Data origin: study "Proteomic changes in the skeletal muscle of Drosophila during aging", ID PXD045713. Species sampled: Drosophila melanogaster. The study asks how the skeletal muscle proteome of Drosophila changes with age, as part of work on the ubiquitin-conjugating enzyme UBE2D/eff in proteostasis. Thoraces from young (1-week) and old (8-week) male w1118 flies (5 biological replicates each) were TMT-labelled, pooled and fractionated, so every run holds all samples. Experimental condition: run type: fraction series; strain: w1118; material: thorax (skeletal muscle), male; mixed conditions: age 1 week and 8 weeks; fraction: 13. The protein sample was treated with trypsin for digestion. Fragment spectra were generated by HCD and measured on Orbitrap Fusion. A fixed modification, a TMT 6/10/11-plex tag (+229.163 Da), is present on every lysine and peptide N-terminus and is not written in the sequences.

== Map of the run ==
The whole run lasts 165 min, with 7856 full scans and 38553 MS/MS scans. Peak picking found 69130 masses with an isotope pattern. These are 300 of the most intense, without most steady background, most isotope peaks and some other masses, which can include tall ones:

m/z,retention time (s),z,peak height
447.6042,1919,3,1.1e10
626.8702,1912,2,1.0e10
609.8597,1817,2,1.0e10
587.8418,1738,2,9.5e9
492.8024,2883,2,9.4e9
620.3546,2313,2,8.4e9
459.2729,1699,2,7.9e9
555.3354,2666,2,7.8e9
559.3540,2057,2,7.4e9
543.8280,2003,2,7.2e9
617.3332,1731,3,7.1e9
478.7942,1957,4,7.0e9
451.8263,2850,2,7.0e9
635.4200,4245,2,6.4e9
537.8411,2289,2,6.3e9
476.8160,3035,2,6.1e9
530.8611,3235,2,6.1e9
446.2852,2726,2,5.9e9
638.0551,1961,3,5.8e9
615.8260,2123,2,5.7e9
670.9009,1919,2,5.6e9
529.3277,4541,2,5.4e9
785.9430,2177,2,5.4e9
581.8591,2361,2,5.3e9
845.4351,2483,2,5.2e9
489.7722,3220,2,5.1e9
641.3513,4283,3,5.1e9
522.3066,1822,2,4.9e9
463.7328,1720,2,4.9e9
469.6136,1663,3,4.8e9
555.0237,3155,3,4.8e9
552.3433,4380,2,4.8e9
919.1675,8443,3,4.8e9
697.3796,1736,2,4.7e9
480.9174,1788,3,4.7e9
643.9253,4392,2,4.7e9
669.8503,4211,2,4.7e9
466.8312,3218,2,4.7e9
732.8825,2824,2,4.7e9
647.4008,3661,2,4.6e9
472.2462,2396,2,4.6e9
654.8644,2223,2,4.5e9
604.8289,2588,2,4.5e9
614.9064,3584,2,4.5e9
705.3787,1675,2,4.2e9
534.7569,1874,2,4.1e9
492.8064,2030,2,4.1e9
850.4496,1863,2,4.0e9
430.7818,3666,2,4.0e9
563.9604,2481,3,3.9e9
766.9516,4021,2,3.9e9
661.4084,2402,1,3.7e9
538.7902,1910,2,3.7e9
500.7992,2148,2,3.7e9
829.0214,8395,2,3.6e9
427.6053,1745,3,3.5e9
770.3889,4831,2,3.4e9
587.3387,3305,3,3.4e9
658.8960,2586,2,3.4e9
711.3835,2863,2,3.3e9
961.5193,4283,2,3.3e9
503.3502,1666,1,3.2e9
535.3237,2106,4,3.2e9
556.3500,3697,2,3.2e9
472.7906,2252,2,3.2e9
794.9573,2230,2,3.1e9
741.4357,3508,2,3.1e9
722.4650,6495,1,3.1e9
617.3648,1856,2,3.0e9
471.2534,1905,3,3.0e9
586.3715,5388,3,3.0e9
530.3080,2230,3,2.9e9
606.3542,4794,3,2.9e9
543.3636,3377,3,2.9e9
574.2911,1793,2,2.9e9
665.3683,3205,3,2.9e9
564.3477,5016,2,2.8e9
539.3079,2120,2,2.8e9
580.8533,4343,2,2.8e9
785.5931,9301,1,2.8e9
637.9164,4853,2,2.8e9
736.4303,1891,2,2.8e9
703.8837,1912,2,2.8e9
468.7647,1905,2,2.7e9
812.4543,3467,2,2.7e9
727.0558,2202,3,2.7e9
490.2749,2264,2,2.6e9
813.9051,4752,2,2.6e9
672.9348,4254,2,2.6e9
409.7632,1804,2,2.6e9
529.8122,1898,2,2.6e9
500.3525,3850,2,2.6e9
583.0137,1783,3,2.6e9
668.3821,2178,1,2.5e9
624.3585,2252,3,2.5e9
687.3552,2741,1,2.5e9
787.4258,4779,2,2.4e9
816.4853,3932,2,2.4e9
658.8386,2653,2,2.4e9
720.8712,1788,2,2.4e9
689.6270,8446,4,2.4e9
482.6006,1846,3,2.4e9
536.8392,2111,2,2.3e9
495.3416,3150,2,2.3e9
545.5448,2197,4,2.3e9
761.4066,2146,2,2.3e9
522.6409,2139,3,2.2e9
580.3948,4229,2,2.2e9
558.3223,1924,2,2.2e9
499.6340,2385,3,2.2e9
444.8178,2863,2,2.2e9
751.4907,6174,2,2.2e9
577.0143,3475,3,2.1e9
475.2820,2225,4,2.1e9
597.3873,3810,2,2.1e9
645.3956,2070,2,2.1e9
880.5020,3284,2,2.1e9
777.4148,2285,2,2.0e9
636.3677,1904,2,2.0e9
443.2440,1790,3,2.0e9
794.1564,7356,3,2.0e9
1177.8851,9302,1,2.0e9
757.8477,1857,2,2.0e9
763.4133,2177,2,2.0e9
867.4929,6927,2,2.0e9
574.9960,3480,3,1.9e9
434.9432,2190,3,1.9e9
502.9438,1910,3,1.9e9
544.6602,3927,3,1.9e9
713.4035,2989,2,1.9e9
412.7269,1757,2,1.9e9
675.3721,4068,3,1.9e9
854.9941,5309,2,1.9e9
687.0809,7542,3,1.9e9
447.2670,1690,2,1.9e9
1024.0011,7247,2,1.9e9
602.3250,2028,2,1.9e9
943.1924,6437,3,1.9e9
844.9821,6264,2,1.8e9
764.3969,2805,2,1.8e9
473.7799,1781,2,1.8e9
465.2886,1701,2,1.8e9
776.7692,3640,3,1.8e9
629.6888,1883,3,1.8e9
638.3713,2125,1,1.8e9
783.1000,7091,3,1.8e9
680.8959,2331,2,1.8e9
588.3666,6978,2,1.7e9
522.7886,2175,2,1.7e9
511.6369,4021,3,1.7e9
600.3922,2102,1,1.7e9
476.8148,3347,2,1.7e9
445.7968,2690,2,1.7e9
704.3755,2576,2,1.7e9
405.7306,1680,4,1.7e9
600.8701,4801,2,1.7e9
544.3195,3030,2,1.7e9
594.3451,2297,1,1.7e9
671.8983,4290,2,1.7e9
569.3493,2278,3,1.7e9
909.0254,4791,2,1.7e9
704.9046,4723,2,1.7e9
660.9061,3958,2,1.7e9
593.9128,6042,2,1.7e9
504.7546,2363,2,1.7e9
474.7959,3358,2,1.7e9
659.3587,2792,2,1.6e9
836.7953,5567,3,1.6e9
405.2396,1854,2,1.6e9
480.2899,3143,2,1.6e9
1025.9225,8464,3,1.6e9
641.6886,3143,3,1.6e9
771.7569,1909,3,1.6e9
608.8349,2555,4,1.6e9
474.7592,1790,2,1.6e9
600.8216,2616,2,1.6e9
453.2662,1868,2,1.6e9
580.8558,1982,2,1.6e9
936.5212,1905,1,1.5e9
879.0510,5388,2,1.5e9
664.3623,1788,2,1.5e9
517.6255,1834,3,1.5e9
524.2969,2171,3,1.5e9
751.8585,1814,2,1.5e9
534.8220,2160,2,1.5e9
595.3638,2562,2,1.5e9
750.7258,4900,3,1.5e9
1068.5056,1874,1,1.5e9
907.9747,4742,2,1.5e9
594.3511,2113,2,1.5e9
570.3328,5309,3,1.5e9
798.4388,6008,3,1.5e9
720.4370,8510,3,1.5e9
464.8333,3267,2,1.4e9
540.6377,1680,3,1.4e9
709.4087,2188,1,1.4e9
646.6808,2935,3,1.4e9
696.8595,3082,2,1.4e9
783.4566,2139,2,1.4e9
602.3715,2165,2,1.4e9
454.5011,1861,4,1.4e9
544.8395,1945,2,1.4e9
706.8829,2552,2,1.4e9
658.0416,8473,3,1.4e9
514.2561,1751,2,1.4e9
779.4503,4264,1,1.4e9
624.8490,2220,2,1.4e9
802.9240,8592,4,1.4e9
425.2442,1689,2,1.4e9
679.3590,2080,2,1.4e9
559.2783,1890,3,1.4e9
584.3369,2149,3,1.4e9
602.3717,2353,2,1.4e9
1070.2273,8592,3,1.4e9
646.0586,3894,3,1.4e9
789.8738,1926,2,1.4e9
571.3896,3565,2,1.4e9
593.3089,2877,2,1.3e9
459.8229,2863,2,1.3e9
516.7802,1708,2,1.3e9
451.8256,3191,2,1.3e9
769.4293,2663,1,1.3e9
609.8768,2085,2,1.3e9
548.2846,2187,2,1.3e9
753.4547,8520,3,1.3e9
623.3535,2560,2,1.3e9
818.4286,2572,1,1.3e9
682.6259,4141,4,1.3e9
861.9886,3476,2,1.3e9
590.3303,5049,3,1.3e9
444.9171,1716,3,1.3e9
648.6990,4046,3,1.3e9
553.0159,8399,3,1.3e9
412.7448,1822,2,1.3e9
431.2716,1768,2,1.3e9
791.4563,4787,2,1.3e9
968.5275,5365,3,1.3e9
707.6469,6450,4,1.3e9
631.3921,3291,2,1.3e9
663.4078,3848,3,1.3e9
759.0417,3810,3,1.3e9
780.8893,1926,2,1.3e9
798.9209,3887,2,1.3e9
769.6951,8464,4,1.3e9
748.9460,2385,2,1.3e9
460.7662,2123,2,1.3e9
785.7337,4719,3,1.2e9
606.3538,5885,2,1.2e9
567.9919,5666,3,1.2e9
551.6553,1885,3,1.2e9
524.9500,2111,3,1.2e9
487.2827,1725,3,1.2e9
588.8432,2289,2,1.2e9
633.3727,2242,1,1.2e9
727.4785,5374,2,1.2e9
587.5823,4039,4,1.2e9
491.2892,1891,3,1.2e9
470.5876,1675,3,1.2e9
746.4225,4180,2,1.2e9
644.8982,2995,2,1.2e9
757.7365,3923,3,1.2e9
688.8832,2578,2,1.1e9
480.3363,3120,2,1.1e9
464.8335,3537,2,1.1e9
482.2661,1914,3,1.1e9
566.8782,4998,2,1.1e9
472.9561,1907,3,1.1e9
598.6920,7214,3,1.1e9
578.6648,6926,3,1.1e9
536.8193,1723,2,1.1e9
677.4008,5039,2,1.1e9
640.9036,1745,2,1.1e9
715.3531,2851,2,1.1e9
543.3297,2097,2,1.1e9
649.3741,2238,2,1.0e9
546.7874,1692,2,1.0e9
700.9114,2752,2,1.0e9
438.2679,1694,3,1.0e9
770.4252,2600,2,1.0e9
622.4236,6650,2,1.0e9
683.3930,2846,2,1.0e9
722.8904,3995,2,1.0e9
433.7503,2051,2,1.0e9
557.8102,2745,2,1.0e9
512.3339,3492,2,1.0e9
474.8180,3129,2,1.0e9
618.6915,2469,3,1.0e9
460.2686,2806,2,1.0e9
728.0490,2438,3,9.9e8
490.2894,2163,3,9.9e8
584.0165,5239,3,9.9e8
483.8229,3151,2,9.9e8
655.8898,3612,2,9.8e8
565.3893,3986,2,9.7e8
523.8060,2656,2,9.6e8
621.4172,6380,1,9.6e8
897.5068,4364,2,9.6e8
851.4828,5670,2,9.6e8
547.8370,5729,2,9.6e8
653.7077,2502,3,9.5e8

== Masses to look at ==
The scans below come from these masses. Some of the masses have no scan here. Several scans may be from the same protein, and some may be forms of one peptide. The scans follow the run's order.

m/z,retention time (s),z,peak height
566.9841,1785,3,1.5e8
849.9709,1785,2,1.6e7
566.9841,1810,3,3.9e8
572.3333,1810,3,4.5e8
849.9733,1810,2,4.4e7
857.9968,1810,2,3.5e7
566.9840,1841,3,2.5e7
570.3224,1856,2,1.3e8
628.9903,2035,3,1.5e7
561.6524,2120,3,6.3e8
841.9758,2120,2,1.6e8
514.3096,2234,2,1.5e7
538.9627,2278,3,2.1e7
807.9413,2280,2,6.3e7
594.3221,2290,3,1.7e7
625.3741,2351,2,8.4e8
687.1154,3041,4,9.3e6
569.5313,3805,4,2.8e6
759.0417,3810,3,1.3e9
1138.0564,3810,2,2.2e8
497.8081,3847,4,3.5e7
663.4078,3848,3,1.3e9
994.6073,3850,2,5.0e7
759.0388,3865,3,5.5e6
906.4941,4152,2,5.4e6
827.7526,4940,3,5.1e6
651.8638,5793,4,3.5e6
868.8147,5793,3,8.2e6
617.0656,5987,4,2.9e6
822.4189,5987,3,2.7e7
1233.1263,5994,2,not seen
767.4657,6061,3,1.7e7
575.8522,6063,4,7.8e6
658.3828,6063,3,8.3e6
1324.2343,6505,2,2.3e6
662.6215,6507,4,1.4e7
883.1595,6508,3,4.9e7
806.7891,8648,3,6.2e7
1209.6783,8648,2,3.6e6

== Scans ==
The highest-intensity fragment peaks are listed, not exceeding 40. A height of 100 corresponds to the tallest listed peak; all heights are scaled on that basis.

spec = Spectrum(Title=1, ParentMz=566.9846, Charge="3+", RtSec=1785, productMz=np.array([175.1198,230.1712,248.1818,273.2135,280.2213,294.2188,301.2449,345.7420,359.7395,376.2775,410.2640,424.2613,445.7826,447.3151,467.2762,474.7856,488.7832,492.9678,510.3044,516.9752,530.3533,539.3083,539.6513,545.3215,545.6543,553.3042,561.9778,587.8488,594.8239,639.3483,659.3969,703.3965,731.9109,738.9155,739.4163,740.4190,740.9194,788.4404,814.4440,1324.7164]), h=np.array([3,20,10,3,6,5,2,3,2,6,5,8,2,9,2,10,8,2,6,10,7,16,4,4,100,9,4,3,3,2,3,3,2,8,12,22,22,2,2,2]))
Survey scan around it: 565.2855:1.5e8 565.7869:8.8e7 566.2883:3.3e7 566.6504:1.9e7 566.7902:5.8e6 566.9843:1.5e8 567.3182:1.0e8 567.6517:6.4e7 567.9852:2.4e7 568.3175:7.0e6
Candidate peptides:
1) KMEEEM[+15.9949]AK | very likely
Peak labels:
intact tag 230.17
b1^2 294.22
b2^2 359.74
y1 376.28
b3^2 424.26
y2 447.32
b4^2 488.78
y3-CH4SO 530.35
parent-CH4SO^3 545.65
b5^2 553.30
y4-CH4SO 659.40
y5-CH4SO 788.44

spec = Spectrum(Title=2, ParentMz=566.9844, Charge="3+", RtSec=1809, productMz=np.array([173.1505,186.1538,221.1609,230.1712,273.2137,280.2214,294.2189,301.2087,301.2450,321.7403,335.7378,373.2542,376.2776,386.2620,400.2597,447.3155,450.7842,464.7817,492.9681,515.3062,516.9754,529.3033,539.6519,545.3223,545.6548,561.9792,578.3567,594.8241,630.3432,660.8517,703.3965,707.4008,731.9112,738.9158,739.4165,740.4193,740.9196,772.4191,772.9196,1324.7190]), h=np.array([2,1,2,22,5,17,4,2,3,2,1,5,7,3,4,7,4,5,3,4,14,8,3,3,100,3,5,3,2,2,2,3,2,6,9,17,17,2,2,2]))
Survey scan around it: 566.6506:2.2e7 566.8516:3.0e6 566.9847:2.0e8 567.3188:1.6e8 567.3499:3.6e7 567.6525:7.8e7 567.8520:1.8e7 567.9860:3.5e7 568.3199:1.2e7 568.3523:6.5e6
The same precursor as scan 1 and at about the same time. A modification may sit on another residue here, which would move the fragments between the two sites. The peaks in common include that scan's b1^2, y1 and y2.
Candidate peptides:
1) KM[+15.9949]EEEMAK | very likely
Peak labels:
intact tag 230.17
b1^2 294.22
y1 376.28
y2 447.32
parent-CH4SO^3 545.65
y3 578.36
y4 707.40

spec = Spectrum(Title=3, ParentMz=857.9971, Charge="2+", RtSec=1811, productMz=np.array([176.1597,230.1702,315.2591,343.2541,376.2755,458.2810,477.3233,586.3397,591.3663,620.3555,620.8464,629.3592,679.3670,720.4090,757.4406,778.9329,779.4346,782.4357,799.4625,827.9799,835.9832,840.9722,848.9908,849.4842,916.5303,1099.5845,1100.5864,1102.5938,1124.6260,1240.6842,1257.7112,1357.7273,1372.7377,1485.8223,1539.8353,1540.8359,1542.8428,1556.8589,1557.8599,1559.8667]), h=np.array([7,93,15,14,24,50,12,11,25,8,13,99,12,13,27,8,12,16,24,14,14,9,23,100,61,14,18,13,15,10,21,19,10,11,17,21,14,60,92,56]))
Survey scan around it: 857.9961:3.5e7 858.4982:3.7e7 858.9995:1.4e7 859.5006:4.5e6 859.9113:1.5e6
Candidate peptides:
1) IDQGRPVENTK | near certain
Peak labels:
intact tag 230.17
a1 315.26
b1 343.25
y1 376.28
b2 458.28
y2 477.32
b3 586.34
y3 591.37
y9-H2O^2 620.36
y9-NH3^2 620.85
y9^2 629.36
y4 720.41
b5-NH3 782.44
b5 799.46
parent-H2O^2 848.99
parent-NH3^2 849.48
y6 916.53
b8 1124.63
y9-NH3 1240.68
y9 1257.71
y10 1372.74

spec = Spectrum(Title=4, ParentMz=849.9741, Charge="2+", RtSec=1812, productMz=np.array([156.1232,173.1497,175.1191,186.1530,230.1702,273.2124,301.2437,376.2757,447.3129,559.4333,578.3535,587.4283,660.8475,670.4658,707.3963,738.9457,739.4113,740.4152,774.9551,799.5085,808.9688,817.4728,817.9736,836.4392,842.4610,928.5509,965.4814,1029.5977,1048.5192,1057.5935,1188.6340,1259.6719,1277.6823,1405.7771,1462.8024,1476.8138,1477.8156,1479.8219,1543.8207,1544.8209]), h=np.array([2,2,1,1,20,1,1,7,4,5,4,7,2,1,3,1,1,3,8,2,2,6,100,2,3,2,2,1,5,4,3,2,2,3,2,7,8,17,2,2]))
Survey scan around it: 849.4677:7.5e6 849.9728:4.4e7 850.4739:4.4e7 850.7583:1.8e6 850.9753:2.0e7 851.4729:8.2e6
Same neutral mass as scan 2, at another charge and at about the same time. The peaks in common include scan 2's y1, y2, y3 and y4.
Candidate peptides:
1) KM[+15.9949]EEEMAK | very likely
Peak labels:
intact tag 230.17
y1 376.28
y2 447.31
a1 559.43
y3 578.35
b1 587.43
b2-CH4SO 670.47
y4 707.40
b3-CH4SO 799.51
parent-CH4SO^2 817.97
y5 836.44
b4-CH4SO 928.55
y6 965.48
y7-CH4SO 1048.52
b5-CH4SO 1057.59
b6-CH4SO 1188.63
b7-CH4SO 1259.67

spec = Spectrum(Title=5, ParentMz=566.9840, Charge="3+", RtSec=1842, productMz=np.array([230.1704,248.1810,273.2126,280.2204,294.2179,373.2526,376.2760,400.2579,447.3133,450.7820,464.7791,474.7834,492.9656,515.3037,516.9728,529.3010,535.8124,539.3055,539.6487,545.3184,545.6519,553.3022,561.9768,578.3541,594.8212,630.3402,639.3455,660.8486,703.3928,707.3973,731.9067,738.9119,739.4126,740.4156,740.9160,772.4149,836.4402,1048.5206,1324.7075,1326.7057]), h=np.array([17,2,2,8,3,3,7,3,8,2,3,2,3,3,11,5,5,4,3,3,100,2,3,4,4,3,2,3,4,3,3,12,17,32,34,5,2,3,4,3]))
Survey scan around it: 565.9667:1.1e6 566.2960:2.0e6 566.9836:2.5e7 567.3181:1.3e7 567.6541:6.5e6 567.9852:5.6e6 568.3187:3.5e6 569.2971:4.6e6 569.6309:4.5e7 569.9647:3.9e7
Same precursor as scan 2. Shared peaks include that scan's b1^2, y1, y2, y3 and y4.
Candidate peptides:
1) KM[+15.9949]EEEMAK | very likely
Peak labels:
intact tag 230.17
b1^2 294.22
y1 376.28
y2 447.31
parent-CH4SO^3 545.65
y3 578.35
y4 707.40
y5 836.44
y7-CH4SO 1048.52

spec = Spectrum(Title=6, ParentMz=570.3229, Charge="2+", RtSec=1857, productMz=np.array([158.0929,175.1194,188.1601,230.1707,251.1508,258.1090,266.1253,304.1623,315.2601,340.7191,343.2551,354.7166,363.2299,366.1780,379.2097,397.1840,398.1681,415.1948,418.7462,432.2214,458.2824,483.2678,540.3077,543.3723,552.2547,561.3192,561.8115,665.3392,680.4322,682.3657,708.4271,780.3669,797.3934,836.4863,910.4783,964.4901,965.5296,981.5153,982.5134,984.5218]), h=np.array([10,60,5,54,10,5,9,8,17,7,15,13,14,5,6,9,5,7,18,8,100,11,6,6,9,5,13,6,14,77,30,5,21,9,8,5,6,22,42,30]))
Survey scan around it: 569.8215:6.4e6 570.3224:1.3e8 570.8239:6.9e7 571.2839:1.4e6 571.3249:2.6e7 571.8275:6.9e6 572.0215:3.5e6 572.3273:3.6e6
Candidate peptides:
1) IDLHQER | very likely
Peak labels:
y1-NH3 158.09
y1 175.12
intact tag 230.17
LH internal 251.15
QE internal 258.11
HQ internal 266.13
y2 304.16
a1 315.26
b1 343.26
b4^2 354.72
DLH internal 366.18
LHQ internal 379.21
y3-NH3 415.19
b5^2 418.75
y3 432.22
b2 458.28
b6^2 483.27
a3 543.37
y4-NH3 552.25
parent-H2O^2 561.32
parent-NH3^2 561.81
y5-NH3 665.34
a4 680.43
y5 682.37
b4 708.43
y6-NH3 780.37
y6 797.39
b5 836.49
b6 965.53

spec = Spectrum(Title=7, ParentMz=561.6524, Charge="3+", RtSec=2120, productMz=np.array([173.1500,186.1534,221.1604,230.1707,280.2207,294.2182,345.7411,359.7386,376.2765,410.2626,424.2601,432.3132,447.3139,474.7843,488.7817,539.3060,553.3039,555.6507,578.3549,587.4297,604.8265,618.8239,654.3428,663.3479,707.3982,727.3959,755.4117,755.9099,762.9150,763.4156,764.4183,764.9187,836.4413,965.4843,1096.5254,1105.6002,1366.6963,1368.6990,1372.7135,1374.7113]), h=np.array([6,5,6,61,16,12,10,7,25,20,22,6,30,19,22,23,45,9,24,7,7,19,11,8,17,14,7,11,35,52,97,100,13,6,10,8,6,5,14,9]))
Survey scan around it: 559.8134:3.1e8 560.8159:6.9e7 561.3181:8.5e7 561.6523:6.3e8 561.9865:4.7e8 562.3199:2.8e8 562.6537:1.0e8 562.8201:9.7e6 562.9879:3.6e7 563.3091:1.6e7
Compared with scan 5, this peptide measures about 15.99 Da lighter. Shared peaks include scan 5's b1^2, y1, y2, y3, y4 and y5.
Candidate peptides:
1) KMEEEMAK | near certain
Peak labels:
intact tag 230.17
b1^2 294.22
b2^2 359.74
y1 376.28
b3^2 424.26
y2 447.31
b4^2 488.78
b5^2 553.30
parent-H2O^3 555.65
y3 578.35
b1 587.43
b6^2 618.82
b7^2 654.34
y4 707.40
y5 836.44
y6 965.48
y7 1096.53
b5 1105.60

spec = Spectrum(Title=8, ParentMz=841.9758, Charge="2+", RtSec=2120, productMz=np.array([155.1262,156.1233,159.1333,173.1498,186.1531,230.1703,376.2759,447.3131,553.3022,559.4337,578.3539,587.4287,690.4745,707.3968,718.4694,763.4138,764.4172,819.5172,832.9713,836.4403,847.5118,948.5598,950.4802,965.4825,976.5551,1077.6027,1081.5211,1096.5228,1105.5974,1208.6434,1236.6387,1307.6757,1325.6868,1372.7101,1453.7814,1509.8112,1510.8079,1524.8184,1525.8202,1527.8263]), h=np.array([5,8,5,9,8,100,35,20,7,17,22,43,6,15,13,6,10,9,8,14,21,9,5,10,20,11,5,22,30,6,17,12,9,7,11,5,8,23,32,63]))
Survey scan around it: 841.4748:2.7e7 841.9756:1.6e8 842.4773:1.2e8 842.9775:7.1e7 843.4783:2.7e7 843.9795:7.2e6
The same neutral mass as scan 7, at another charge and at about the same time. The peaks in common include that scan's b5^2, y1, y2, y3, y4, y5, y6 and y7.
Candidate peptides:
1) KMEEEMAK | near certain
Peak labels:
intact tag 230.17
y1 376.28
y2 447.31
b5^2 553.30
a1 559.43
y3 578.35
b1 587.43
a2 690.47
y4 707.40
b2 718.47
a3 819.52
parent-H2O^2 832.97
y5 836.44
b3 847.51
a4 948.56
y6 965.48
b4 976.56
a5 1077.60
y7 1096.52
b5 1105.60
a6 1208.64
b6 1236.64
b7 1307.68

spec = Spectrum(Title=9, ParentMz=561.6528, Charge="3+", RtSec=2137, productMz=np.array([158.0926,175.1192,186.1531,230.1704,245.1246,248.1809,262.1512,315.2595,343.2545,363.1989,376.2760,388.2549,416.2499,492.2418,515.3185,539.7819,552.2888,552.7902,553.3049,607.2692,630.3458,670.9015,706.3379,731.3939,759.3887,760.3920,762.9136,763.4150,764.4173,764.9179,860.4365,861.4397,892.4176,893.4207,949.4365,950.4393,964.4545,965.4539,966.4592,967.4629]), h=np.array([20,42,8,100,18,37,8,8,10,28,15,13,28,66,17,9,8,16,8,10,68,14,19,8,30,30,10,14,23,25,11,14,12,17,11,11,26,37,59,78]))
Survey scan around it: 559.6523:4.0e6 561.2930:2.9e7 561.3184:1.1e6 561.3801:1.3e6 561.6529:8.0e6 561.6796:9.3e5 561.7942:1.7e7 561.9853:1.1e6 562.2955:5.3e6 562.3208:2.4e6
Candidate peptides:
1) KMEEEMAK | very likely
Peak labels:
intact tag 230.17
y1 376.28
b5^2 553.30

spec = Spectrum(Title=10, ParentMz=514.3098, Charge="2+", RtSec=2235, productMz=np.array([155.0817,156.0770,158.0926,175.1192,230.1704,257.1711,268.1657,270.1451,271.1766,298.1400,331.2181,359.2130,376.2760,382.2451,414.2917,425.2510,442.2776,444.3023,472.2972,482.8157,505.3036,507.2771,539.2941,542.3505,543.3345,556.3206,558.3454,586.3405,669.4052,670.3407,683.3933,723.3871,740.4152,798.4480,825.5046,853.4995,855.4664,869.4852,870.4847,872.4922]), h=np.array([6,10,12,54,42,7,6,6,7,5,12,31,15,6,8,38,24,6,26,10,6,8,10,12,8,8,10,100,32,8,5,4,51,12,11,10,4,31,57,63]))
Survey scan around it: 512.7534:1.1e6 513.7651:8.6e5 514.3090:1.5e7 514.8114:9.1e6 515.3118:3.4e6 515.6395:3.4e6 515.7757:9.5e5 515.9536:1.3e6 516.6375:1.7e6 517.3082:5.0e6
Candidate peptides:
1) ELNPGLR | near certain
Peak labels:
PG internal 155.08
y1-NH3 158.09
y1 175.12
intact tag 230.17
PGL internal 268.17
y2-NH3 271.18
a1 331.22
b1 359.21
y4-NH3 425.25
y4 442.28
a2 444.30
b2 472.30
parent-H2O^2 505.30
y5-NH3 539.29
y5 556.32
a3 558.35
b3 586.34
y6 669.41
b4 683.39
b5-NH3 723.39
b5 740.42
a6 825.50
b6 853.50

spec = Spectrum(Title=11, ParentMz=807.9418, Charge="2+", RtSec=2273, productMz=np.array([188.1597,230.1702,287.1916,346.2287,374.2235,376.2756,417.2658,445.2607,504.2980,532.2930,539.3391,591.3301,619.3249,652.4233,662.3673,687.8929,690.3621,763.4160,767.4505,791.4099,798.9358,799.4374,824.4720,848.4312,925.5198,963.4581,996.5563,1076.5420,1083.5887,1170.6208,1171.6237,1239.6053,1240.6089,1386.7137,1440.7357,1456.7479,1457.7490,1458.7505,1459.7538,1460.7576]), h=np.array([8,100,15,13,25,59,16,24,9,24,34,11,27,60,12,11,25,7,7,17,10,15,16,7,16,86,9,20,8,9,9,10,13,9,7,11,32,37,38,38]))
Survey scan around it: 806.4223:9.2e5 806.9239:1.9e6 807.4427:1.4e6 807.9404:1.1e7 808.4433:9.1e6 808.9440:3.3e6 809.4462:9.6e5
Candidate peptides:
1) GSASSATGDLYK | near certain
Peak labels:
intact tag 230.17
b1 287.19
a2 346.23
b2 374.22
y1 376.28
a3 417.27
b3 445.26
a4 504.30
b4 532.29
y2 539.34
a5 591.33
b5 619.32
y3 652.42
a6 662.37
b6 690.36
a7 763.42
y4 767.45
b7 791.41
parent-H2O^2 798.94
parent-H2O^2 M+1 799.44
y5 824.47
b8 848.43
y6 925.52
b9 963.46
y7 996.56
b10 1076.54
y8 1083.59
y9 1170.62
y9 M+1 1171.62
b11 1239.61
b11 M+1 1240.61

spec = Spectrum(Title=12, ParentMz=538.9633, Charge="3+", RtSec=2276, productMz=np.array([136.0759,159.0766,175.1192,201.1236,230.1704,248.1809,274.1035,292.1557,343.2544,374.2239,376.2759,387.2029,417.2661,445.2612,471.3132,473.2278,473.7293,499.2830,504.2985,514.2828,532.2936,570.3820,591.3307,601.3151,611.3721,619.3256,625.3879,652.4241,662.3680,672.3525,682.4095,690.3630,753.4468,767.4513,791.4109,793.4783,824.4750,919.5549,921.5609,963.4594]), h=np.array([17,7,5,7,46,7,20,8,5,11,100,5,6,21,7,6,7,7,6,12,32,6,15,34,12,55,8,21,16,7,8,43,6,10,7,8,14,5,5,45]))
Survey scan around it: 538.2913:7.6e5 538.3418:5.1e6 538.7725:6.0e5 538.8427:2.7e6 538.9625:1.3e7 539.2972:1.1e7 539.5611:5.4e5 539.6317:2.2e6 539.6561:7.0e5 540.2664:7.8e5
The same neutral mass as scan 11, in a different charge state and at about the same time. Shared peaks include scan 11's b5, b6, b7, b9, y1, y3, y4 and y5.
Candidate peptides:
1) GSASSATGDLYK | near certain
Peak labels:
imm Y 136.08
SA internal 159.08
intact tag 230.17
TGD internal 274.10
b2 374.22
y1 376.28
a3 417.27
b3 445.26
a4 504.30
b4-H2O 514.28
b4 532.29
a5 591.33
b5-H2O 601.32
b5 619.33
y3 652.42
a6 662.37
b6-H2O 672.35
b6 690.36
y4 767.45
b7 791.41
y5 824.48
b9 963.46

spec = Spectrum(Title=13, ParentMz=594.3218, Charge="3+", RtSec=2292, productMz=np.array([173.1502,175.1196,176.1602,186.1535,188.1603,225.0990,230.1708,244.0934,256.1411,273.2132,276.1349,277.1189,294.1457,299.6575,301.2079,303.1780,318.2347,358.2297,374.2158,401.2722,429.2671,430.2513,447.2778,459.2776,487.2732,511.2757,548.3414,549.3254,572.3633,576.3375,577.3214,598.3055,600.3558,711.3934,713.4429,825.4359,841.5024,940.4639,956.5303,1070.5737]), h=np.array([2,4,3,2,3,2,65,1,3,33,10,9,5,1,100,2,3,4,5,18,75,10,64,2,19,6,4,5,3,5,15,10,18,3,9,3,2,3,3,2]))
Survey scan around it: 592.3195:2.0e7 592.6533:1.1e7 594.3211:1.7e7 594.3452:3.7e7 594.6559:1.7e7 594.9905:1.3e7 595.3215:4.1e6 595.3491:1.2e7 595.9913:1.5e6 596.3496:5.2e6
Candidate peptides:
1) QELLQDNLSHAQR | near certain
Peak labels:
y1 175.12
intact tag 230.17
y4^2 256.14
y5^2 299.66
y2 303.18
b1 358.23
y3 374.22
a2 459.28
b2 487.27
y4 511.28
a3 572.36
y5 598.31
b3 600.36
y6 711.39
b4 713.44
y7 825.44
b5 841.50
y8 940.46
b6 956.53
b7 1070.57

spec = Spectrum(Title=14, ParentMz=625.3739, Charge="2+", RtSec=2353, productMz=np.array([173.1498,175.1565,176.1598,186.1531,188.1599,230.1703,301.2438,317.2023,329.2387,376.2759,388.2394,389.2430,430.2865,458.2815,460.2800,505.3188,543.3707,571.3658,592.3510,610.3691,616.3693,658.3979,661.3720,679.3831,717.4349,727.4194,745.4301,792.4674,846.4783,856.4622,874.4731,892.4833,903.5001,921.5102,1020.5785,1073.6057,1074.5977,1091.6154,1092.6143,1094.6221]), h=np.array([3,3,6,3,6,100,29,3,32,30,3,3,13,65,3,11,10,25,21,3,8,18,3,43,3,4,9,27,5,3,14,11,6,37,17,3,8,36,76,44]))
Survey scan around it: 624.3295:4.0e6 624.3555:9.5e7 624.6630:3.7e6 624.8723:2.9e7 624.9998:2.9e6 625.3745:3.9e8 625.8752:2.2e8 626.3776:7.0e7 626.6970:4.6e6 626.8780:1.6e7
Candidate peptides:
1) VEISSEK | near certain
Peak labels:
intact tag 230.17
a1 301.24
b1 329.24
y1 376.28
a2 430.29
b2 458.28
y2 505.32
a3 543.37
b3 571.37
y3 592.35
parent-H2O^2 616.37
b4 658.40
y4-H2O 661.37
y4 679.38
a5 717.43
b5-H2O 727.42
b5 745.43
y5 792.47
a6 846.48
b6-H2O 856.46
b6 874.47
y6-H2O 903.50
y6 921.51

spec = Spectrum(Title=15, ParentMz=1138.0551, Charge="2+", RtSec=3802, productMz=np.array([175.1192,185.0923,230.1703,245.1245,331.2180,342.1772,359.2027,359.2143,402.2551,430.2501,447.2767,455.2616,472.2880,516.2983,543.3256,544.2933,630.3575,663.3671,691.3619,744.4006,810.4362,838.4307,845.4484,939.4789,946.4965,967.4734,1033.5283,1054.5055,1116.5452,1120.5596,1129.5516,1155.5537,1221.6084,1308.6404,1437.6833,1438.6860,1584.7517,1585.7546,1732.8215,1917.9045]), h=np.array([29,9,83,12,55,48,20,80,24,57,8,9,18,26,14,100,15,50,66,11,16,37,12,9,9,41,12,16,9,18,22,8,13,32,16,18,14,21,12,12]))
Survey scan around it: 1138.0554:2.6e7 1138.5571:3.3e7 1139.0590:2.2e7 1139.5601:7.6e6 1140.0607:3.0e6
Candidate peptides:
1) EANFFESTSSTTNSALPSR | near certain
Peak labels:
y1 175.12
PS internal 185.09
intact tag 230.17
y2-NH3 245.12
a1 331.22
y3-NH3 342.18
y3 359.20
b1 359.21
a2 402.26
b2 430.25
y4-NH3 455.26
y4 472.29
a3 516.30
y5 543.33
b3 544.29
y6 630.36
a4 663.37
b4 691.36
y7 744.40
a5 810.44
b5 838.43
y8 845.45
a6 939.48
y9 946.50
b6 967.47
y10 1033.53
b7 1054.51
y11 1120.56
parent-NH3^2 1129.55
b8 1155.55
y12 1221.61
y13 1308.64
y14 1437.68
y14 M+1 1438.69
y15 1584.75
y15 M+1 1585.75

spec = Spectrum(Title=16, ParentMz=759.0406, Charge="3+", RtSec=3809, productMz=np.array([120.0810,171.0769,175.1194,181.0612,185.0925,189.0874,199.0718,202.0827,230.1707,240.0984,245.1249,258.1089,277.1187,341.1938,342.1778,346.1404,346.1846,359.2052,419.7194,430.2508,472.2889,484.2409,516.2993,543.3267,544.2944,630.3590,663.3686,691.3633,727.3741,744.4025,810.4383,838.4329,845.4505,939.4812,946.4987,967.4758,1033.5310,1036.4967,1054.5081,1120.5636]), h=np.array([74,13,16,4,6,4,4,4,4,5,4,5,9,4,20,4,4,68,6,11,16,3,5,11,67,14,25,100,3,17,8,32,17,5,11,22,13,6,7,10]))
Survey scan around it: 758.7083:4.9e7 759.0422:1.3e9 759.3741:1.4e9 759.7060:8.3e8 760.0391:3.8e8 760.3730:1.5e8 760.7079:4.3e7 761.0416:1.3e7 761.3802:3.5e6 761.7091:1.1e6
The same neutral mass as scan 15, in a different charge state and at about the same time. Recurring here: scan 15's y4, y5, y6, y7, y8, y9, y10 and y11.
Candidate peptides:
1) EANFFESTSSTTNSALPSR | near certain
Peak labels:
imm F 120.08
ST-H2O internal 171.08
y1 175.12
PS internal 185.09
ST internal 189.09
NS internal 202.08
intact tag 230.17
y2-NH3 245.12
FE internal 277.12
y3-H2O 341.19
y3-NH3 342.18
y3 359.21
b2 430.25
y4 472.29
a3 516.30
y5 543.33
b3 544.29
y6 630.36
a4 663.37
b4 691.36
y7-NH3 727.37
y7 744.40
a5 810.44
b5 838.43
y8 845.45
a6 939.48
y9 946.50
b6 967.48
y10 1033.53
b7-H2O 1036.50
b7 1054.51
y11 1120.56

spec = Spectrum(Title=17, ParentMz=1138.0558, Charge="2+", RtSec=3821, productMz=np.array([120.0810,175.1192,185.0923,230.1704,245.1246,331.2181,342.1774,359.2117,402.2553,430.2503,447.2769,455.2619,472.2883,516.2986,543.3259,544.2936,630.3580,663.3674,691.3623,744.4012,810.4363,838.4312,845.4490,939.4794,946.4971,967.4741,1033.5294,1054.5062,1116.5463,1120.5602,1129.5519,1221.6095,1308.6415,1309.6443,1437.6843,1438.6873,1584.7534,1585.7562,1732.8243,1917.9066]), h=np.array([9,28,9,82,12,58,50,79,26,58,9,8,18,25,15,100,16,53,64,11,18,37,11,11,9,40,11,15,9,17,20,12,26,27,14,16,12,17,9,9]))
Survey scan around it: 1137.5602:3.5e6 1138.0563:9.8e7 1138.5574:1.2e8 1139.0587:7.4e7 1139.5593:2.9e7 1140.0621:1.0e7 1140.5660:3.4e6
Same precursor as scan 15 and at about the same time. Recurring here: that scan's y8, y9, y10, y11, y12, y13, y14 and y15.
Candidate peptides:
1) EANFFESTSSTTNSALPSR | near certain
Peak labels:
imm F 120.08
y1 175.12
PS internal 185.09
intact tag 230.17
y2-NH3 245.12
a1 331.22
y3-NH3 342.18
b1 359.21
a2 402.26
b2 430.25
y4-NH3 455.26
y4 472.29
a3 516.30
y5 543.33
b3 544.29
y6 630.36
a4 663.37
b4 691.36
y7 744.40
a5 810.44
b5 838.43
y8 845.45
a6 939.48
y9 946.50
b6 967.47
y10 1033.53
b7 1054.51
y11 1120.56
parent-NH3^2 1129.55
y12 1221.61
y13 1308.64
y13 M+1 1309.64
y14 1437.68
y14 M+1 1438.69
y15 1584.75
y15 M+1 1585.76

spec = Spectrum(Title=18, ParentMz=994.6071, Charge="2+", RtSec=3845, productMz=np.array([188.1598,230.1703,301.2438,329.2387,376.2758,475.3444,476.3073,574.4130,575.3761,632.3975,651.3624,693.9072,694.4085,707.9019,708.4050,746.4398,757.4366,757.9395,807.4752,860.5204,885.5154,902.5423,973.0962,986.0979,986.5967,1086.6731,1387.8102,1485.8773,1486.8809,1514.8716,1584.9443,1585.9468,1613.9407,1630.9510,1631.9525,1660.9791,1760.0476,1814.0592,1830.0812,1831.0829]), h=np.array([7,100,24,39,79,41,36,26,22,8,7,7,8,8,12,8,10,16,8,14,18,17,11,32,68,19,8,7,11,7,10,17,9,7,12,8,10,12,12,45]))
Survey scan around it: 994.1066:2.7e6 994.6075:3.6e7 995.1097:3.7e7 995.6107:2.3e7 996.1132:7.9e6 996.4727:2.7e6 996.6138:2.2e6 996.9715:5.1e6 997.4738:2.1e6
Candidate peptides:
1) VFVGNRPTNSIVVK | near certain
Peak labels:
intact tag 230.17
a1 301.24
b1 329.24
y1 376.28
y2 475.34
b2 476.31
y3 574.41
b3 575.38
b4 632.40
b10^2 651.36
b11^2 707.90
b11^2 M+1 708.41
b5 746.44
b12^2 757.44
b12^2 M+1 757.94
b6-NH3 885.52
b6 902.54
parent-NH3^2 986.10
parent-NH3^2 M+1 986.60
y8 1086.67

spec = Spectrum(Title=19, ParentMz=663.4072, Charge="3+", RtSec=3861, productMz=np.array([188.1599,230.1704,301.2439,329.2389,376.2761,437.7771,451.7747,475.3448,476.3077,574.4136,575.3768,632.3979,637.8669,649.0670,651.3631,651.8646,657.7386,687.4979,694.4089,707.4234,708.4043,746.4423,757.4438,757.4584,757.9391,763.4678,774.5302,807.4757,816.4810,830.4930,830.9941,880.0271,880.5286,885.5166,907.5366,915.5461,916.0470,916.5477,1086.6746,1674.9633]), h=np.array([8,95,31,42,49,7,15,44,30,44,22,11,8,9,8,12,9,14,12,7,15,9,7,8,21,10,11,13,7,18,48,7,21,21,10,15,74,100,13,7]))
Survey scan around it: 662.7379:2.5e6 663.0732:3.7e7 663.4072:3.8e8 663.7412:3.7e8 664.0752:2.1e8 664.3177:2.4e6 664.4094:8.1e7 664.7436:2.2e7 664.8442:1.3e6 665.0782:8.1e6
The same neutral mass as scan 18, at another charge and at about the same time. Recurring here: that scan's b4, b5, b10^2, b12^2, y1, y2, y3 and y8.
Candidate peptides:
1) VFVGNRPTNSIVVK | near certain
Peak labels:
intact tag 230.17
a1 301.24
b1 329.24
y1 376.28
b6^2 451.77
y2 475.34
b2 476.31
y3 574.41
b3 575.38
b4 632.40
b10^2 651.36
b10^2 M+1 651.86
parent-NH3^3 657.74
y4 687.50
y11^2 707.42
b5 746.44
b12^2 757.44
y5 774.53
y13^2 830.49
b6-NH3 885.52
y8 1086.67

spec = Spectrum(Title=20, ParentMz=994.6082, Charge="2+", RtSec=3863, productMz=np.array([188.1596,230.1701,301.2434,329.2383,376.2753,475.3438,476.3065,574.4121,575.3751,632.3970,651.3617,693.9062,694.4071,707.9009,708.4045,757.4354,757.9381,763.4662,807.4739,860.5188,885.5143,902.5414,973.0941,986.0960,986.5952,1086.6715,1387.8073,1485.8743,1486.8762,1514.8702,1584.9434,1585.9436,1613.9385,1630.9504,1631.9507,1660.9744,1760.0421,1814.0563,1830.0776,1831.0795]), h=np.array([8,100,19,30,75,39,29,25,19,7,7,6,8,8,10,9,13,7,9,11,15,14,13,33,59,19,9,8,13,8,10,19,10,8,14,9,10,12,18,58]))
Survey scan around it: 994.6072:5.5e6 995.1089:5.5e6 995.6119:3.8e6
The same neutral mass as scan 19, in a different charge state and at about the same time. Shared peaks include that scan's b3, b4, b10^2, b12^2, y1, y2, y3 and y8.
Candidate peptides:
1) VFVGNRPTNSIVVK | near certain
Peak labels:
intact tag 230.17
a1 301.24
b1 329.24
y1 376.28
y2 475.34
b2 476.31
y3 574.41
b3 575.38
b4 632.40
b10^2 651.36
b11^2 707.90
b11^2 M+1 708.40
b12^2 757.44
b12^2 M+1 757.94
b6-NH3 885.51
b6 902.54
parent-NH3^2 986.10
parent-NH3^2 M+1 986.60
y8 1086.67

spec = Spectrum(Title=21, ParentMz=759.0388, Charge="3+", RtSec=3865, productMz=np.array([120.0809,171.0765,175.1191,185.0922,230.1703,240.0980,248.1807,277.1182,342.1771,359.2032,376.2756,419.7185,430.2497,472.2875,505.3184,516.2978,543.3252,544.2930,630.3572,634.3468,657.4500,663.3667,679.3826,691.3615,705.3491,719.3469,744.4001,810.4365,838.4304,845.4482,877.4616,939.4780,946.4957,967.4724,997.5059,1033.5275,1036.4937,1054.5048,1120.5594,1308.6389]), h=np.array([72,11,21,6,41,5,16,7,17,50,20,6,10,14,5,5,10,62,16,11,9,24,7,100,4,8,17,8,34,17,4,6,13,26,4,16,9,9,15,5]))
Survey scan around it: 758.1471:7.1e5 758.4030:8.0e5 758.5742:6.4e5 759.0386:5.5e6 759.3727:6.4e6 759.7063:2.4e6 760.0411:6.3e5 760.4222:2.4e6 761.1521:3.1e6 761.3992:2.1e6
Same neutral mass as scan 15, in a different charge state. The peaks in common include that scan's y5, y6, y7, y8, y9, y10, y11 and y13.
Candidate peptides:
1) EANFFESTSSTTNSALPSR | near certain
Peak labels:
imm F 120.08
y1 175.12
PS internal 185.09
intact tag 230.17
FE internal 277.12
y3-NH3 342.18
y3 359.20
b2 430.25
y4 472.29
a3 516.30
y5 543.33
b3 544.29
y6 630.36
a4 663.37
b4 691.36
y14^2 719.35
y7 744.40
a5 810.44
b5 838.43
y8 845.45
a6 939.48
y9 946.50
b6 967.47
y10 1033.53
b7-H2O 1036.49
b7 1054.50
y11 1120.56
y13 1308.64

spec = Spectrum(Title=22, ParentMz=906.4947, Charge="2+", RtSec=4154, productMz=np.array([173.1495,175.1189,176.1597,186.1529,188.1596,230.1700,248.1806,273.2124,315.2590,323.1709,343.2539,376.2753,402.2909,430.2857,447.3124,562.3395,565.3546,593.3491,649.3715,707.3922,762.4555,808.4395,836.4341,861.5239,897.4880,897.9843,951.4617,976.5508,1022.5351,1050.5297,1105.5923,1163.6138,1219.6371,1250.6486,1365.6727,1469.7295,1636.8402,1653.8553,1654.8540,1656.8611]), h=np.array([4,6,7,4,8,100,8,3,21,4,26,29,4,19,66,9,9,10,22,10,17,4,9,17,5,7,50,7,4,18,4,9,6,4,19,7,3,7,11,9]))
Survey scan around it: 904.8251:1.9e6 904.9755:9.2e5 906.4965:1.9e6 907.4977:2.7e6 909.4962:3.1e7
Candidate peptides:
1) LSYNEDVLSDAK | near certain
Peak labels:
intact tag 230.17
a1 315.26
b1 343.25
y1 376.28
a2 402.29
b2 430.29
y2 447.31
y3 562.34
a3 565.35
b3 593.35
y4 649.37
b4 707.39
y5 762.46
a5 808.44
b5 836.43
y6 861.52
parent-H2O^2 897.49
parent-NH3^2 897.98
b6 951.46
y7 976.55
a7 1022.54
b7 1050.53
y8 1105.59
b8 1163.61
y9 1219.64
b9 1250.65
b10 1365.67
y11 1469.73

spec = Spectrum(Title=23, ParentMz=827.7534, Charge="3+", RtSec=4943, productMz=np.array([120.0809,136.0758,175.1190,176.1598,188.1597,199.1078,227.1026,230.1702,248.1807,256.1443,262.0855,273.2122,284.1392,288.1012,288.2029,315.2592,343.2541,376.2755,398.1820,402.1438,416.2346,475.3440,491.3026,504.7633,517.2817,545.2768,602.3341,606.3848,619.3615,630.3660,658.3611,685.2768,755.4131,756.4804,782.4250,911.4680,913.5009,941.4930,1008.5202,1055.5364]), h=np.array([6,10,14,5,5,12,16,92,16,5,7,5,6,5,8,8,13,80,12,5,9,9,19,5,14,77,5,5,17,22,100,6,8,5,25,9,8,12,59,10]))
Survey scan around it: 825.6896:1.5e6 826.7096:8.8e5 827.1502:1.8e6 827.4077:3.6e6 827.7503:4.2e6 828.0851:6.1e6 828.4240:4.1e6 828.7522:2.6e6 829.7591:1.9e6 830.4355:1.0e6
Candidate peptides:
1) GEEIPWNM[+15.9949]GTLPEYQDK | near certain
Peak labels:
imm Y 136.08
PE-CO internal 199.11
PE internal 227.10
intact tag 230.17
PW-CO internal 256.14
NM[+15.9949] internal 262.09
PW internal 284.14
y1 376.28
PWN internal 398.18
b2 416.23
y2 491.30
y6^2 504.76
a3 517.28
b3 545.28
y3-NH3 602.33
y3 619.36
a4 630.37
b4 658.36
b5 755.41
y4 782.43
y5 911.47
a6 913.50
b6 941.49
y6 1008.52
b7 1055.54

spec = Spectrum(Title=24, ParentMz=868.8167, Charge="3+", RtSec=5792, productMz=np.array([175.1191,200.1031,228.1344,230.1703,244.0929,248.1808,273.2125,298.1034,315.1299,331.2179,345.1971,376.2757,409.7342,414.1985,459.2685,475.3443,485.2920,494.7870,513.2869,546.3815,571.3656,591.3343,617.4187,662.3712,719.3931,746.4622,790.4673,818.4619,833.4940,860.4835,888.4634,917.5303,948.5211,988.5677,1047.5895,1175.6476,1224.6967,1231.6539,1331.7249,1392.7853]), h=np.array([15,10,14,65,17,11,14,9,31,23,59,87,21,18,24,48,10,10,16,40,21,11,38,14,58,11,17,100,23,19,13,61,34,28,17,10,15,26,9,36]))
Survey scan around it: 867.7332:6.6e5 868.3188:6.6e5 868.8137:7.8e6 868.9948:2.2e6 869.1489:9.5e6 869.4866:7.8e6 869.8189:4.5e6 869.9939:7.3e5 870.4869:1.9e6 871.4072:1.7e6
Candidate peptides:
1) TPYAGVVAQDVVQVDSEAAVK | near certain
Peak labels:
AQ internal 200.10
VQ internal 228.13
intact tag 230.17
QD internal 244.09
AQD internal 315.13
b1 331.22
y1 376.28
VAQD internal 414.20
y2 475.34
y3 546.38
b3 591.33
y4 617.42
b4 662.37
b5 719.39
y5 746.46
a6 790.47
b6 818.46
y6 833.49
b7 917.53
y7 948.52
b8 988.57
y8 1047.59
y9 1175.65
b10 1231.65

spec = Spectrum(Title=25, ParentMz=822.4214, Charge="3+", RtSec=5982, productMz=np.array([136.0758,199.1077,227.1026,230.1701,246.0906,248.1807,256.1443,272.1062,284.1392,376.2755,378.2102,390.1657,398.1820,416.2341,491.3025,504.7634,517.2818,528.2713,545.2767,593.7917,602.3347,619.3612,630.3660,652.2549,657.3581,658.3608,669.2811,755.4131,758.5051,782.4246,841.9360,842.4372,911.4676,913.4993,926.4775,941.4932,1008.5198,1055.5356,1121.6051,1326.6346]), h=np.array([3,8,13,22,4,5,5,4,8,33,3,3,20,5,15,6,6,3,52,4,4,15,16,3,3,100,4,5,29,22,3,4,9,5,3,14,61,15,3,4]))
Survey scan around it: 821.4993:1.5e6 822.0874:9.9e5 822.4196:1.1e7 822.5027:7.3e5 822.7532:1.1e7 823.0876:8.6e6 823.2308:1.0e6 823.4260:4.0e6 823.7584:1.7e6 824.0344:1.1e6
Relative to scan 23, the neutral mass is about 16.00 Da lighter. Recurring here: scan 23's b7, y1, y2, y3, y4, y5, y6 and y6^2.
Candidate peptides:
1) GEEIPWNMGTLPEYQDK | near certain
Peak labels:
imm Y 136.08
PE-CO internal 199.11
PE internal 227.10
intact tag 230.17
NM internal 246.09
PW-CO internal 256.14
PW internal 284.14
y1 376.28
PEY internal 390.17
PWN internal 398.18
b2 416.23
y2 491.30
y6^2 504.76
a3 517.28
b3 545.28
y3-NH3 602.33
y3 619.36
a4 630.37
b4 658.36
b5 755.41
y4 782.42
y5 911.47
a6 913.50
b6 941.49
y6 1008.52
b7 1055.54
y7 1121.61
b10-H2O 1326.63

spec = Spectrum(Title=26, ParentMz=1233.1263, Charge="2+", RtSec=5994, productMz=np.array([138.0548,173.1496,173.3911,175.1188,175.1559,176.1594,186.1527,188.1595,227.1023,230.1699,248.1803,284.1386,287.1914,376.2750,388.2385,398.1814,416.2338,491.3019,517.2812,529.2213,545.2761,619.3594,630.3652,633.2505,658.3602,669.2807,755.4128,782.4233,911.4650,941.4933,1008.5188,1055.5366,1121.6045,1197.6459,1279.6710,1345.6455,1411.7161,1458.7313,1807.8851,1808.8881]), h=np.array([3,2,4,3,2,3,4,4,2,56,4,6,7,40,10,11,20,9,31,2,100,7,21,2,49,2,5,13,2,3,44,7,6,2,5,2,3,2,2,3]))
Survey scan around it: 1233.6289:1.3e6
The same neutral mass as scan 25, in a different charge state and at about the same time. The peaks in common include that scan's b7, y1, y2, y3, y4, y5, y6 and y7.
Candidate peptides:
1) GEEIPWNMGTLPEYQDK | near certain
Peak labels:
PE internal 227.10
intact tag 230.17
PW internal 284.14
b1 287.19
y1 376.28
a2 388.24
PWN internal 398.18
b2 416.23
y2 491.30
a3 517.28
PWNM internal 529.22
b3 545.28
y3 619.36
a4 630.37
PEYQD internal 633.25
b4 658.36
b5 755.41
y4 782.42
y5 911.47
b6 941.49
y6 1008.52
b7 1055.54
y7 1121.60
y9 1279.67
y13 1807.89
y13 M+1 1808.89

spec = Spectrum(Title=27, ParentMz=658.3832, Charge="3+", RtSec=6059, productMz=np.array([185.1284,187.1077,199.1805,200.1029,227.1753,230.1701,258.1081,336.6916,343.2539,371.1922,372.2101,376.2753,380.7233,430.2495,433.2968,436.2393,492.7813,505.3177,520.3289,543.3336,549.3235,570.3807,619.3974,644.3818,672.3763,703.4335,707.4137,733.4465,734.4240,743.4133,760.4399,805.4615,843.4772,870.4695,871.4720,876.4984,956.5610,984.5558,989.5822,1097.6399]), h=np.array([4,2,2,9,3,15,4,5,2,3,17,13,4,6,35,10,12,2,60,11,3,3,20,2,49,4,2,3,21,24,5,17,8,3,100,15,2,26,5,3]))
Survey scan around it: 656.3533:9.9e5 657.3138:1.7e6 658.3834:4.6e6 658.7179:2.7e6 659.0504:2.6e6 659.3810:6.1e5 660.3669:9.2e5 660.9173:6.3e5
Candidate peptides:
1) AELEAQILAADVSGK | near certain
Peak labels:
LA internal 185.13
VS internal 187.11
IL-CO internal 199.18
AQ internal 200.10
IL internal 227.18
intact tag 230.17
AAD internal 258.11
LAAD internal 371.19
y1 376.28
b2 430.25
y2 433.30
y3 520.33
b3 543.33
y4 619.40
a4 644.38
b4 672.38
y5 734.42
b5 743.41
y6 805.46
a6 843.48
b6 871.47
y7 876.50
a7 956.56
b7 984.56
y8 989.58
b8 1097.64

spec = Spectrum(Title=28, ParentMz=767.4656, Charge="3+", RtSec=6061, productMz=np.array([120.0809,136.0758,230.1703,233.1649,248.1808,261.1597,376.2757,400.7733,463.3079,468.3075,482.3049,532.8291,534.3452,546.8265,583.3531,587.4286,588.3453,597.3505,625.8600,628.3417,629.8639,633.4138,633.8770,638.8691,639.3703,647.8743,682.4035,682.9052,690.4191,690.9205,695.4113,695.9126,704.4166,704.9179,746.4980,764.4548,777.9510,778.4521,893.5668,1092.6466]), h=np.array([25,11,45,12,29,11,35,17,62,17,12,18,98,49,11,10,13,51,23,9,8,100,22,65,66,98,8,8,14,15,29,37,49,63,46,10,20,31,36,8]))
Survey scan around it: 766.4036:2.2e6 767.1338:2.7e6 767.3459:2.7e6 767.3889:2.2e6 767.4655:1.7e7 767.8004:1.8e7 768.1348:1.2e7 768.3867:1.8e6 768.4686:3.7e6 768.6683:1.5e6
Candidate peptides:
1) KVNYETTLFIVASK | near certain
Peak labels:
imm F 120.08
imm Y 136.08
intact tag 230.17
LF-CO internal 233.16
LF internal 261.16
y1 376.28
b3^2 400.77
y2 463.31
b4^2 482.30
y3 534.35
b5^2 546.83
b1 587.43
b6-H2O^2 588.35
b6^2 597.35
y4 633.41
b7-H2O^2 638.87
b7-H2O^2 M+1 639.37
b7^2 647.87
b8-H2O^2 695.41
b8-H2O^2 M+1 695.91
b8^2 704.42
b8^2 M+1 704.92
y5 746.50
b9^2 777.95
b9^2 M+1 778.45
y6 893.57
b5 1092.65

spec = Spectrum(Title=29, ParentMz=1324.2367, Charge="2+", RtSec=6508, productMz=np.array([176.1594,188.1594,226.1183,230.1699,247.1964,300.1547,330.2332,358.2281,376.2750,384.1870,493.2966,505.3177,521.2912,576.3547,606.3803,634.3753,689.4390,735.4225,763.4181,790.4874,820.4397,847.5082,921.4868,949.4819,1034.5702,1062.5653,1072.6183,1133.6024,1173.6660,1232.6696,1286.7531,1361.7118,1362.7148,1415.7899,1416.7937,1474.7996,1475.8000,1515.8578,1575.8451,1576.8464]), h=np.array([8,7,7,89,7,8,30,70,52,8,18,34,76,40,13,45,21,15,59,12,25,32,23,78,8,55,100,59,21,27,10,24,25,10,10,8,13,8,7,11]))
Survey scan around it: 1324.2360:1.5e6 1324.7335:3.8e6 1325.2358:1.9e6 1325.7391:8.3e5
Candidate peptides:
1) QYLEGELAVELTPQGTLAEK | near certain
Peak labels:
PQ internal 226.12
intact tag 230.17
LEG internal 300.15
a1 330.23
b1 358.23
y1 376.28
TPQG internal 384.19
a2 493.30
y2 505.32
b2 521.29
y3 576.35
a3 606.38
b3 634.38
y4 689.44
a4 735.42
b4 763.42
y5 790.49
b5 820.44
y6 847.51
a6 921.49
b6 949.48
a7 1034.57
b7 1062.57
y8 1072.62
b8 1133.60
y9 1173.67
b9 1232.67
y10 1286.75
b10 1361.71
b10 M+1 1362.71
y11 1415.79
y11 M+1 1416.79
b11 1474.80
b11 M+1 1475.80
b12 1575.85
b12 M+1 1576.85

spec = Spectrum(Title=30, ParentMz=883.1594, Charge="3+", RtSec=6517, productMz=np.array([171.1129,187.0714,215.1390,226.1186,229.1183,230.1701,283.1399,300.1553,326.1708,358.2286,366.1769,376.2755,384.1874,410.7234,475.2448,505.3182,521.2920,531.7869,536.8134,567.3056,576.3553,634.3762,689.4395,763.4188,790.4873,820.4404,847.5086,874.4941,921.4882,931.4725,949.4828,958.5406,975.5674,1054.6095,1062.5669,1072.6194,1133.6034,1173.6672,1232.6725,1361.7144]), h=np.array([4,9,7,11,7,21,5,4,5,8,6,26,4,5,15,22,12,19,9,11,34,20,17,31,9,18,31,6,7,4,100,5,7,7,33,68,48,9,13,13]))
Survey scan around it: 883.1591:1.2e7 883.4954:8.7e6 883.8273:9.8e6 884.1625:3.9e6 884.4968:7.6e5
The same neutral mass as scan 29, at another charge and at about the same time. Recurring here: scan 29's y1, y2, y3, y4, y5, y6, y8 and y9.
Candidate peptides:
1) QYLEGELAVELTPQGTLAEK | near certain
Peak labels:
AV internal 171.11
EG internal 187.07
LT internal 215.14
PQ internal 226.12
VE internal 229.12
intact tag 230.17
PQG internal 283.14
LEG internal 300.16
b1 358.23
y1 376.28
TPQG internal 384.19
y2 505.32
b2 521.29
y8^2 536.81
y3 576.36
b3 634.38
y4 689.44
b4 763.42
y5 790.49
b5 820.44
y6 847.51
a6 921.49
b6-H2O 931.47
b6 949.48
y7-NH3 958.54
y7 975.57
y8-H2O 1054.61
b7 1062.57
y8 1072.62
b8 1133.60
y9 1173.67
b9 1232.67
b10 1361.71

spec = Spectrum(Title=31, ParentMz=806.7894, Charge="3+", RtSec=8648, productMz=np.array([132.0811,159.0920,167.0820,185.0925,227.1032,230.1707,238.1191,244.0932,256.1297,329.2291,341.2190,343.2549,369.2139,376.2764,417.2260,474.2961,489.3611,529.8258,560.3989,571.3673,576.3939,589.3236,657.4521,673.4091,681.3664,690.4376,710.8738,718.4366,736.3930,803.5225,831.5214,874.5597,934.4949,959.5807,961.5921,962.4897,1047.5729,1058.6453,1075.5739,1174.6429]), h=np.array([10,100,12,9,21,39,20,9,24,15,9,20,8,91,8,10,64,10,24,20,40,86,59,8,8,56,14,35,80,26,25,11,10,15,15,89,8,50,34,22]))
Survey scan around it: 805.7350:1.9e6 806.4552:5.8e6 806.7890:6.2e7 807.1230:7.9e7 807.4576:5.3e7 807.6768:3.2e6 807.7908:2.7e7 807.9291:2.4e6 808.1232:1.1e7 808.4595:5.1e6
Candidate peptides:
1) LMDFPEIVWPSALNSLK | near certain
Peak labels:
imm W 159.09
PS-H2O internal 167.08
PS internal 185.09
PE internal 227.10
intact tag 230.17
PSA-H2O internal 238.12
PSA internal 256.13
b1 343.25
PSAL internal 369.21
y1 376.28
b2 474.30
y2 489.36
y8^2 529.83
y3 576.39
b3 589.32
y4-NH3 673.41
y4 690.44
b4 736.39
y5 803.52
y6 874.56
a6 934.49
y7 961.59
b6 962.49
a7 1047.57
y8 1058.65
b7 1075.57
b8 1174.64

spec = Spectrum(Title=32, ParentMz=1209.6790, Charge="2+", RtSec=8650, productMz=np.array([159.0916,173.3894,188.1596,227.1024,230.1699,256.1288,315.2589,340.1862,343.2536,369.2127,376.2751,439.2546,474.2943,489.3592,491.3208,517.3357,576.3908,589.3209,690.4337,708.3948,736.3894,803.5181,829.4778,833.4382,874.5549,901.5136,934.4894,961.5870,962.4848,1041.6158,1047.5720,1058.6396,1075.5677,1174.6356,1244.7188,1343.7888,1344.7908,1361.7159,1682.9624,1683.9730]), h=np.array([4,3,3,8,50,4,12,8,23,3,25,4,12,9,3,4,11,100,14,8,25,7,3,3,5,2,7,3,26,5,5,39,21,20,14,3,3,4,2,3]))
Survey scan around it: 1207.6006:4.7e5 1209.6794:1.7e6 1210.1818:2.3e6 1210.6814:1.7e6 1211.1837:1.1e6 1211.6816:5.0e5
The same neutral mass as scan 31, in a different charge state and at about the same time. Recurring here: scan 31's y1, y2, y3, y4, y5, y6, y7 and y8.
Candidate peptides:
1) LMDFPEIVWPSALNSLK | near certain
Peak labels:
imm W 159.09
PE internal 227.10
intact tag 230.17
PSA internal 256.13
a1 315.26
PEI internal 340.19
b1 343.25
PSAL internal 369.21
y1 376.28
PEIV internal 439.25
b2 474.29
y2 489.36
y3 576.39
b3 589.32
y4 690.43
a4 708.39
b4 736.39
y5 803.52
b5 833.44
y6 874.55
a6 934.49
y7 961.59
b6 962.48
y8-NH3 1041.62
a7 1047.57
y8 1058.64
b7 1075.57
b8 1174.64
y9 1244.72
y10 1343.79
y10 M+1 1344.79
y13 1682.96
y13 M+1 1683.97

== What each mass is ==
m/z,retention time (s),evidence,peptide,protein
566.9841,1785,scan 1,KMEEEM[+15.9949]AK,dHspB8
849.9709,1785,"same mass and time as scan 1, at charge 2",KMEEEM[+15.9949]AK,dHspB8
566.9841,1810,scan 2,KM[+15.9949]EEEMAK,dHspB8
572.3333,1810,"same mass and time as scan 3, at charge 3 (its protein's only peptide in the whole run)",IDQGRPVENTK,Rab1 (rests on one peptide)
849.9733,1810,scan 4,KM[+15.9949]EEEMAK,dHspB8
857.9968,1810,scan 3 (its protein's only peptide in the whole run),IDQGRPVENTK,Rab1 (rests on one peptide)
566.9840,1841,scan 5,KM[+15.9949]EEEMAK,dHspB8
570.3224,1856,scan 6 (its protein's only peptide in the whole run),IDLHQER,Rheb (rests on one peptide)
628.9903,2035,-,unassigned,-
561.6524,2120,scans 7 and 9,KMEEEMAK,dHspB8
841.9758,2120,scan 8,KMEEEMAK,dHspB8
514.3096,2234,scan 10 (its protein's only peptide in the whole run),ELNPGLR,Vti1a (rests on one peptide)
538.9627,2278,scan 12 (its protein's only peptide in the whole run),GSASSATGDLYK,l(3)mbn (rests on one peptide)
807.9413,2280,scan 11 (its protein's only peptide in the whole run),GSASSATGDLYK,l(3)mbn (rests on one peptide)
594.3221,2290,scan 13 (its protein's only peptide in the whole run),QELLQDNLSHAQR,thoc5 (rests on one peptide)
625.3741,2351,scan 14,VEISSEK,Scot
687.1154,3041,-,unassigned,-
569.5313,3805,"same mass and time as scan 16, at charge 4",EANFFESTSSTTNSALPSR,dHspB8
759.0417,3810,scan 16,EANFFESTSSTTNSALPSR,dHspB8
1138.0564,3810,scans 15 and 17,EANFFESTSSTTNSALPSR,dHspB8
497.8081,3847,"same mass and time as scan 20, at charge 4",VFVGNRPTNSIVVK,Pgi
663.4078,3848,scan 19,VFVGNRPTNSIVVK,Pgi
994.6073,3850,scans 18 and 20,VFVGNRPTNSIVVK,Pgi
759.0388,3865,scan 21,EANFFESTSSTTNSALPSR,dHspB8
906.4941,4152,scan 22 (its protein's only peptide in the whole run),LSYNEDVLSDAK,detr (rests on one peptide)
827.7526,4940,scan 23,GEEIPWNM[+15.9949]GTLPEYQDK,DmP29
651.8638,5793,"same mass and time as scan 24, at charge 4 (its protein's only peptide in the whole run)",TPYAGVVAQDVVQVDSEAAVK,deltaCOP (rests on one peptide)
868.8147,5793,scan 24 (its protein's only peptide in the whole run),TPYAGVVAQDVVQVDSEAAVK,deltaCOP (rests on one peptide)
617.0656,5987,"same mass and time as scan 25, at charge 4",GEEIPWNMGTLPEYQDK,DmP29
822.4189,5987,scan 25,GEEIPWNMGTLPEYQDK,DmP29
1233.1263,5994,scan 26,GEEIPWNMGTLPEYQDK,DmP29
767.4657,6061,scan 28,KVNYETTLFIVASK,Pgi
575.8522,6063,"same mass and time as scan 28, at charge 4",KVNYETTLFIVASK,Pgi
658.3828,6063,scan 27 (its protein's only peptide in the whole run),AELEAQILAADVSGK,FI20128p1 (Q8INF8) (rests on one peptide)
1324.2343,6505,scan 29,QYLEGELAVELTPQGTLAEK,Scot
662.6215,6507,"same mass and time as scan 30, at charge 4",QYLEGELAVELTPQGTLAEK,Scot
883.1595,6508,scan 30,QYLEGELAVELTPQGTLAEK,Scot
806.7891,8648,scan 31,LMDFPEIVWPSALNSLK,DmP29
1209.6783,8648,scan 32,LMDFPEIVWPSALNSLK,DmP29

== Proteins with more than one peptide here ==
- Scans 1, 2, 4, 5, 7, 8, 9, 15, 16, 17 and 21: 2 peptides of LD37169p (dHspB8, Q9VWG1). These scans cover residues 36-43 and 52-70 of its 183 residues.
- Scans 14, 29 and 30: 2 peptides of Succinyl-CoA:3-ketoacid-coenzyme A transferase, mitochondrial (Scot, Q9W058). These scans cover residues 119-138 and 174-180 of its 516 residues.
- Scans 18, 19, 20 and 28: 2 peptides of Glucose-6-phosphate isomerase (Pgi, P52029). These scans cover residues 202-215 and 471-484 of its 558 residues.
- Scans 23, 25, 26, 31 and 32: 2 peptides of LD24657p (DmP29, Q9W0X3). These scans cover residues 71-87 and 209-225 of its 263 residues.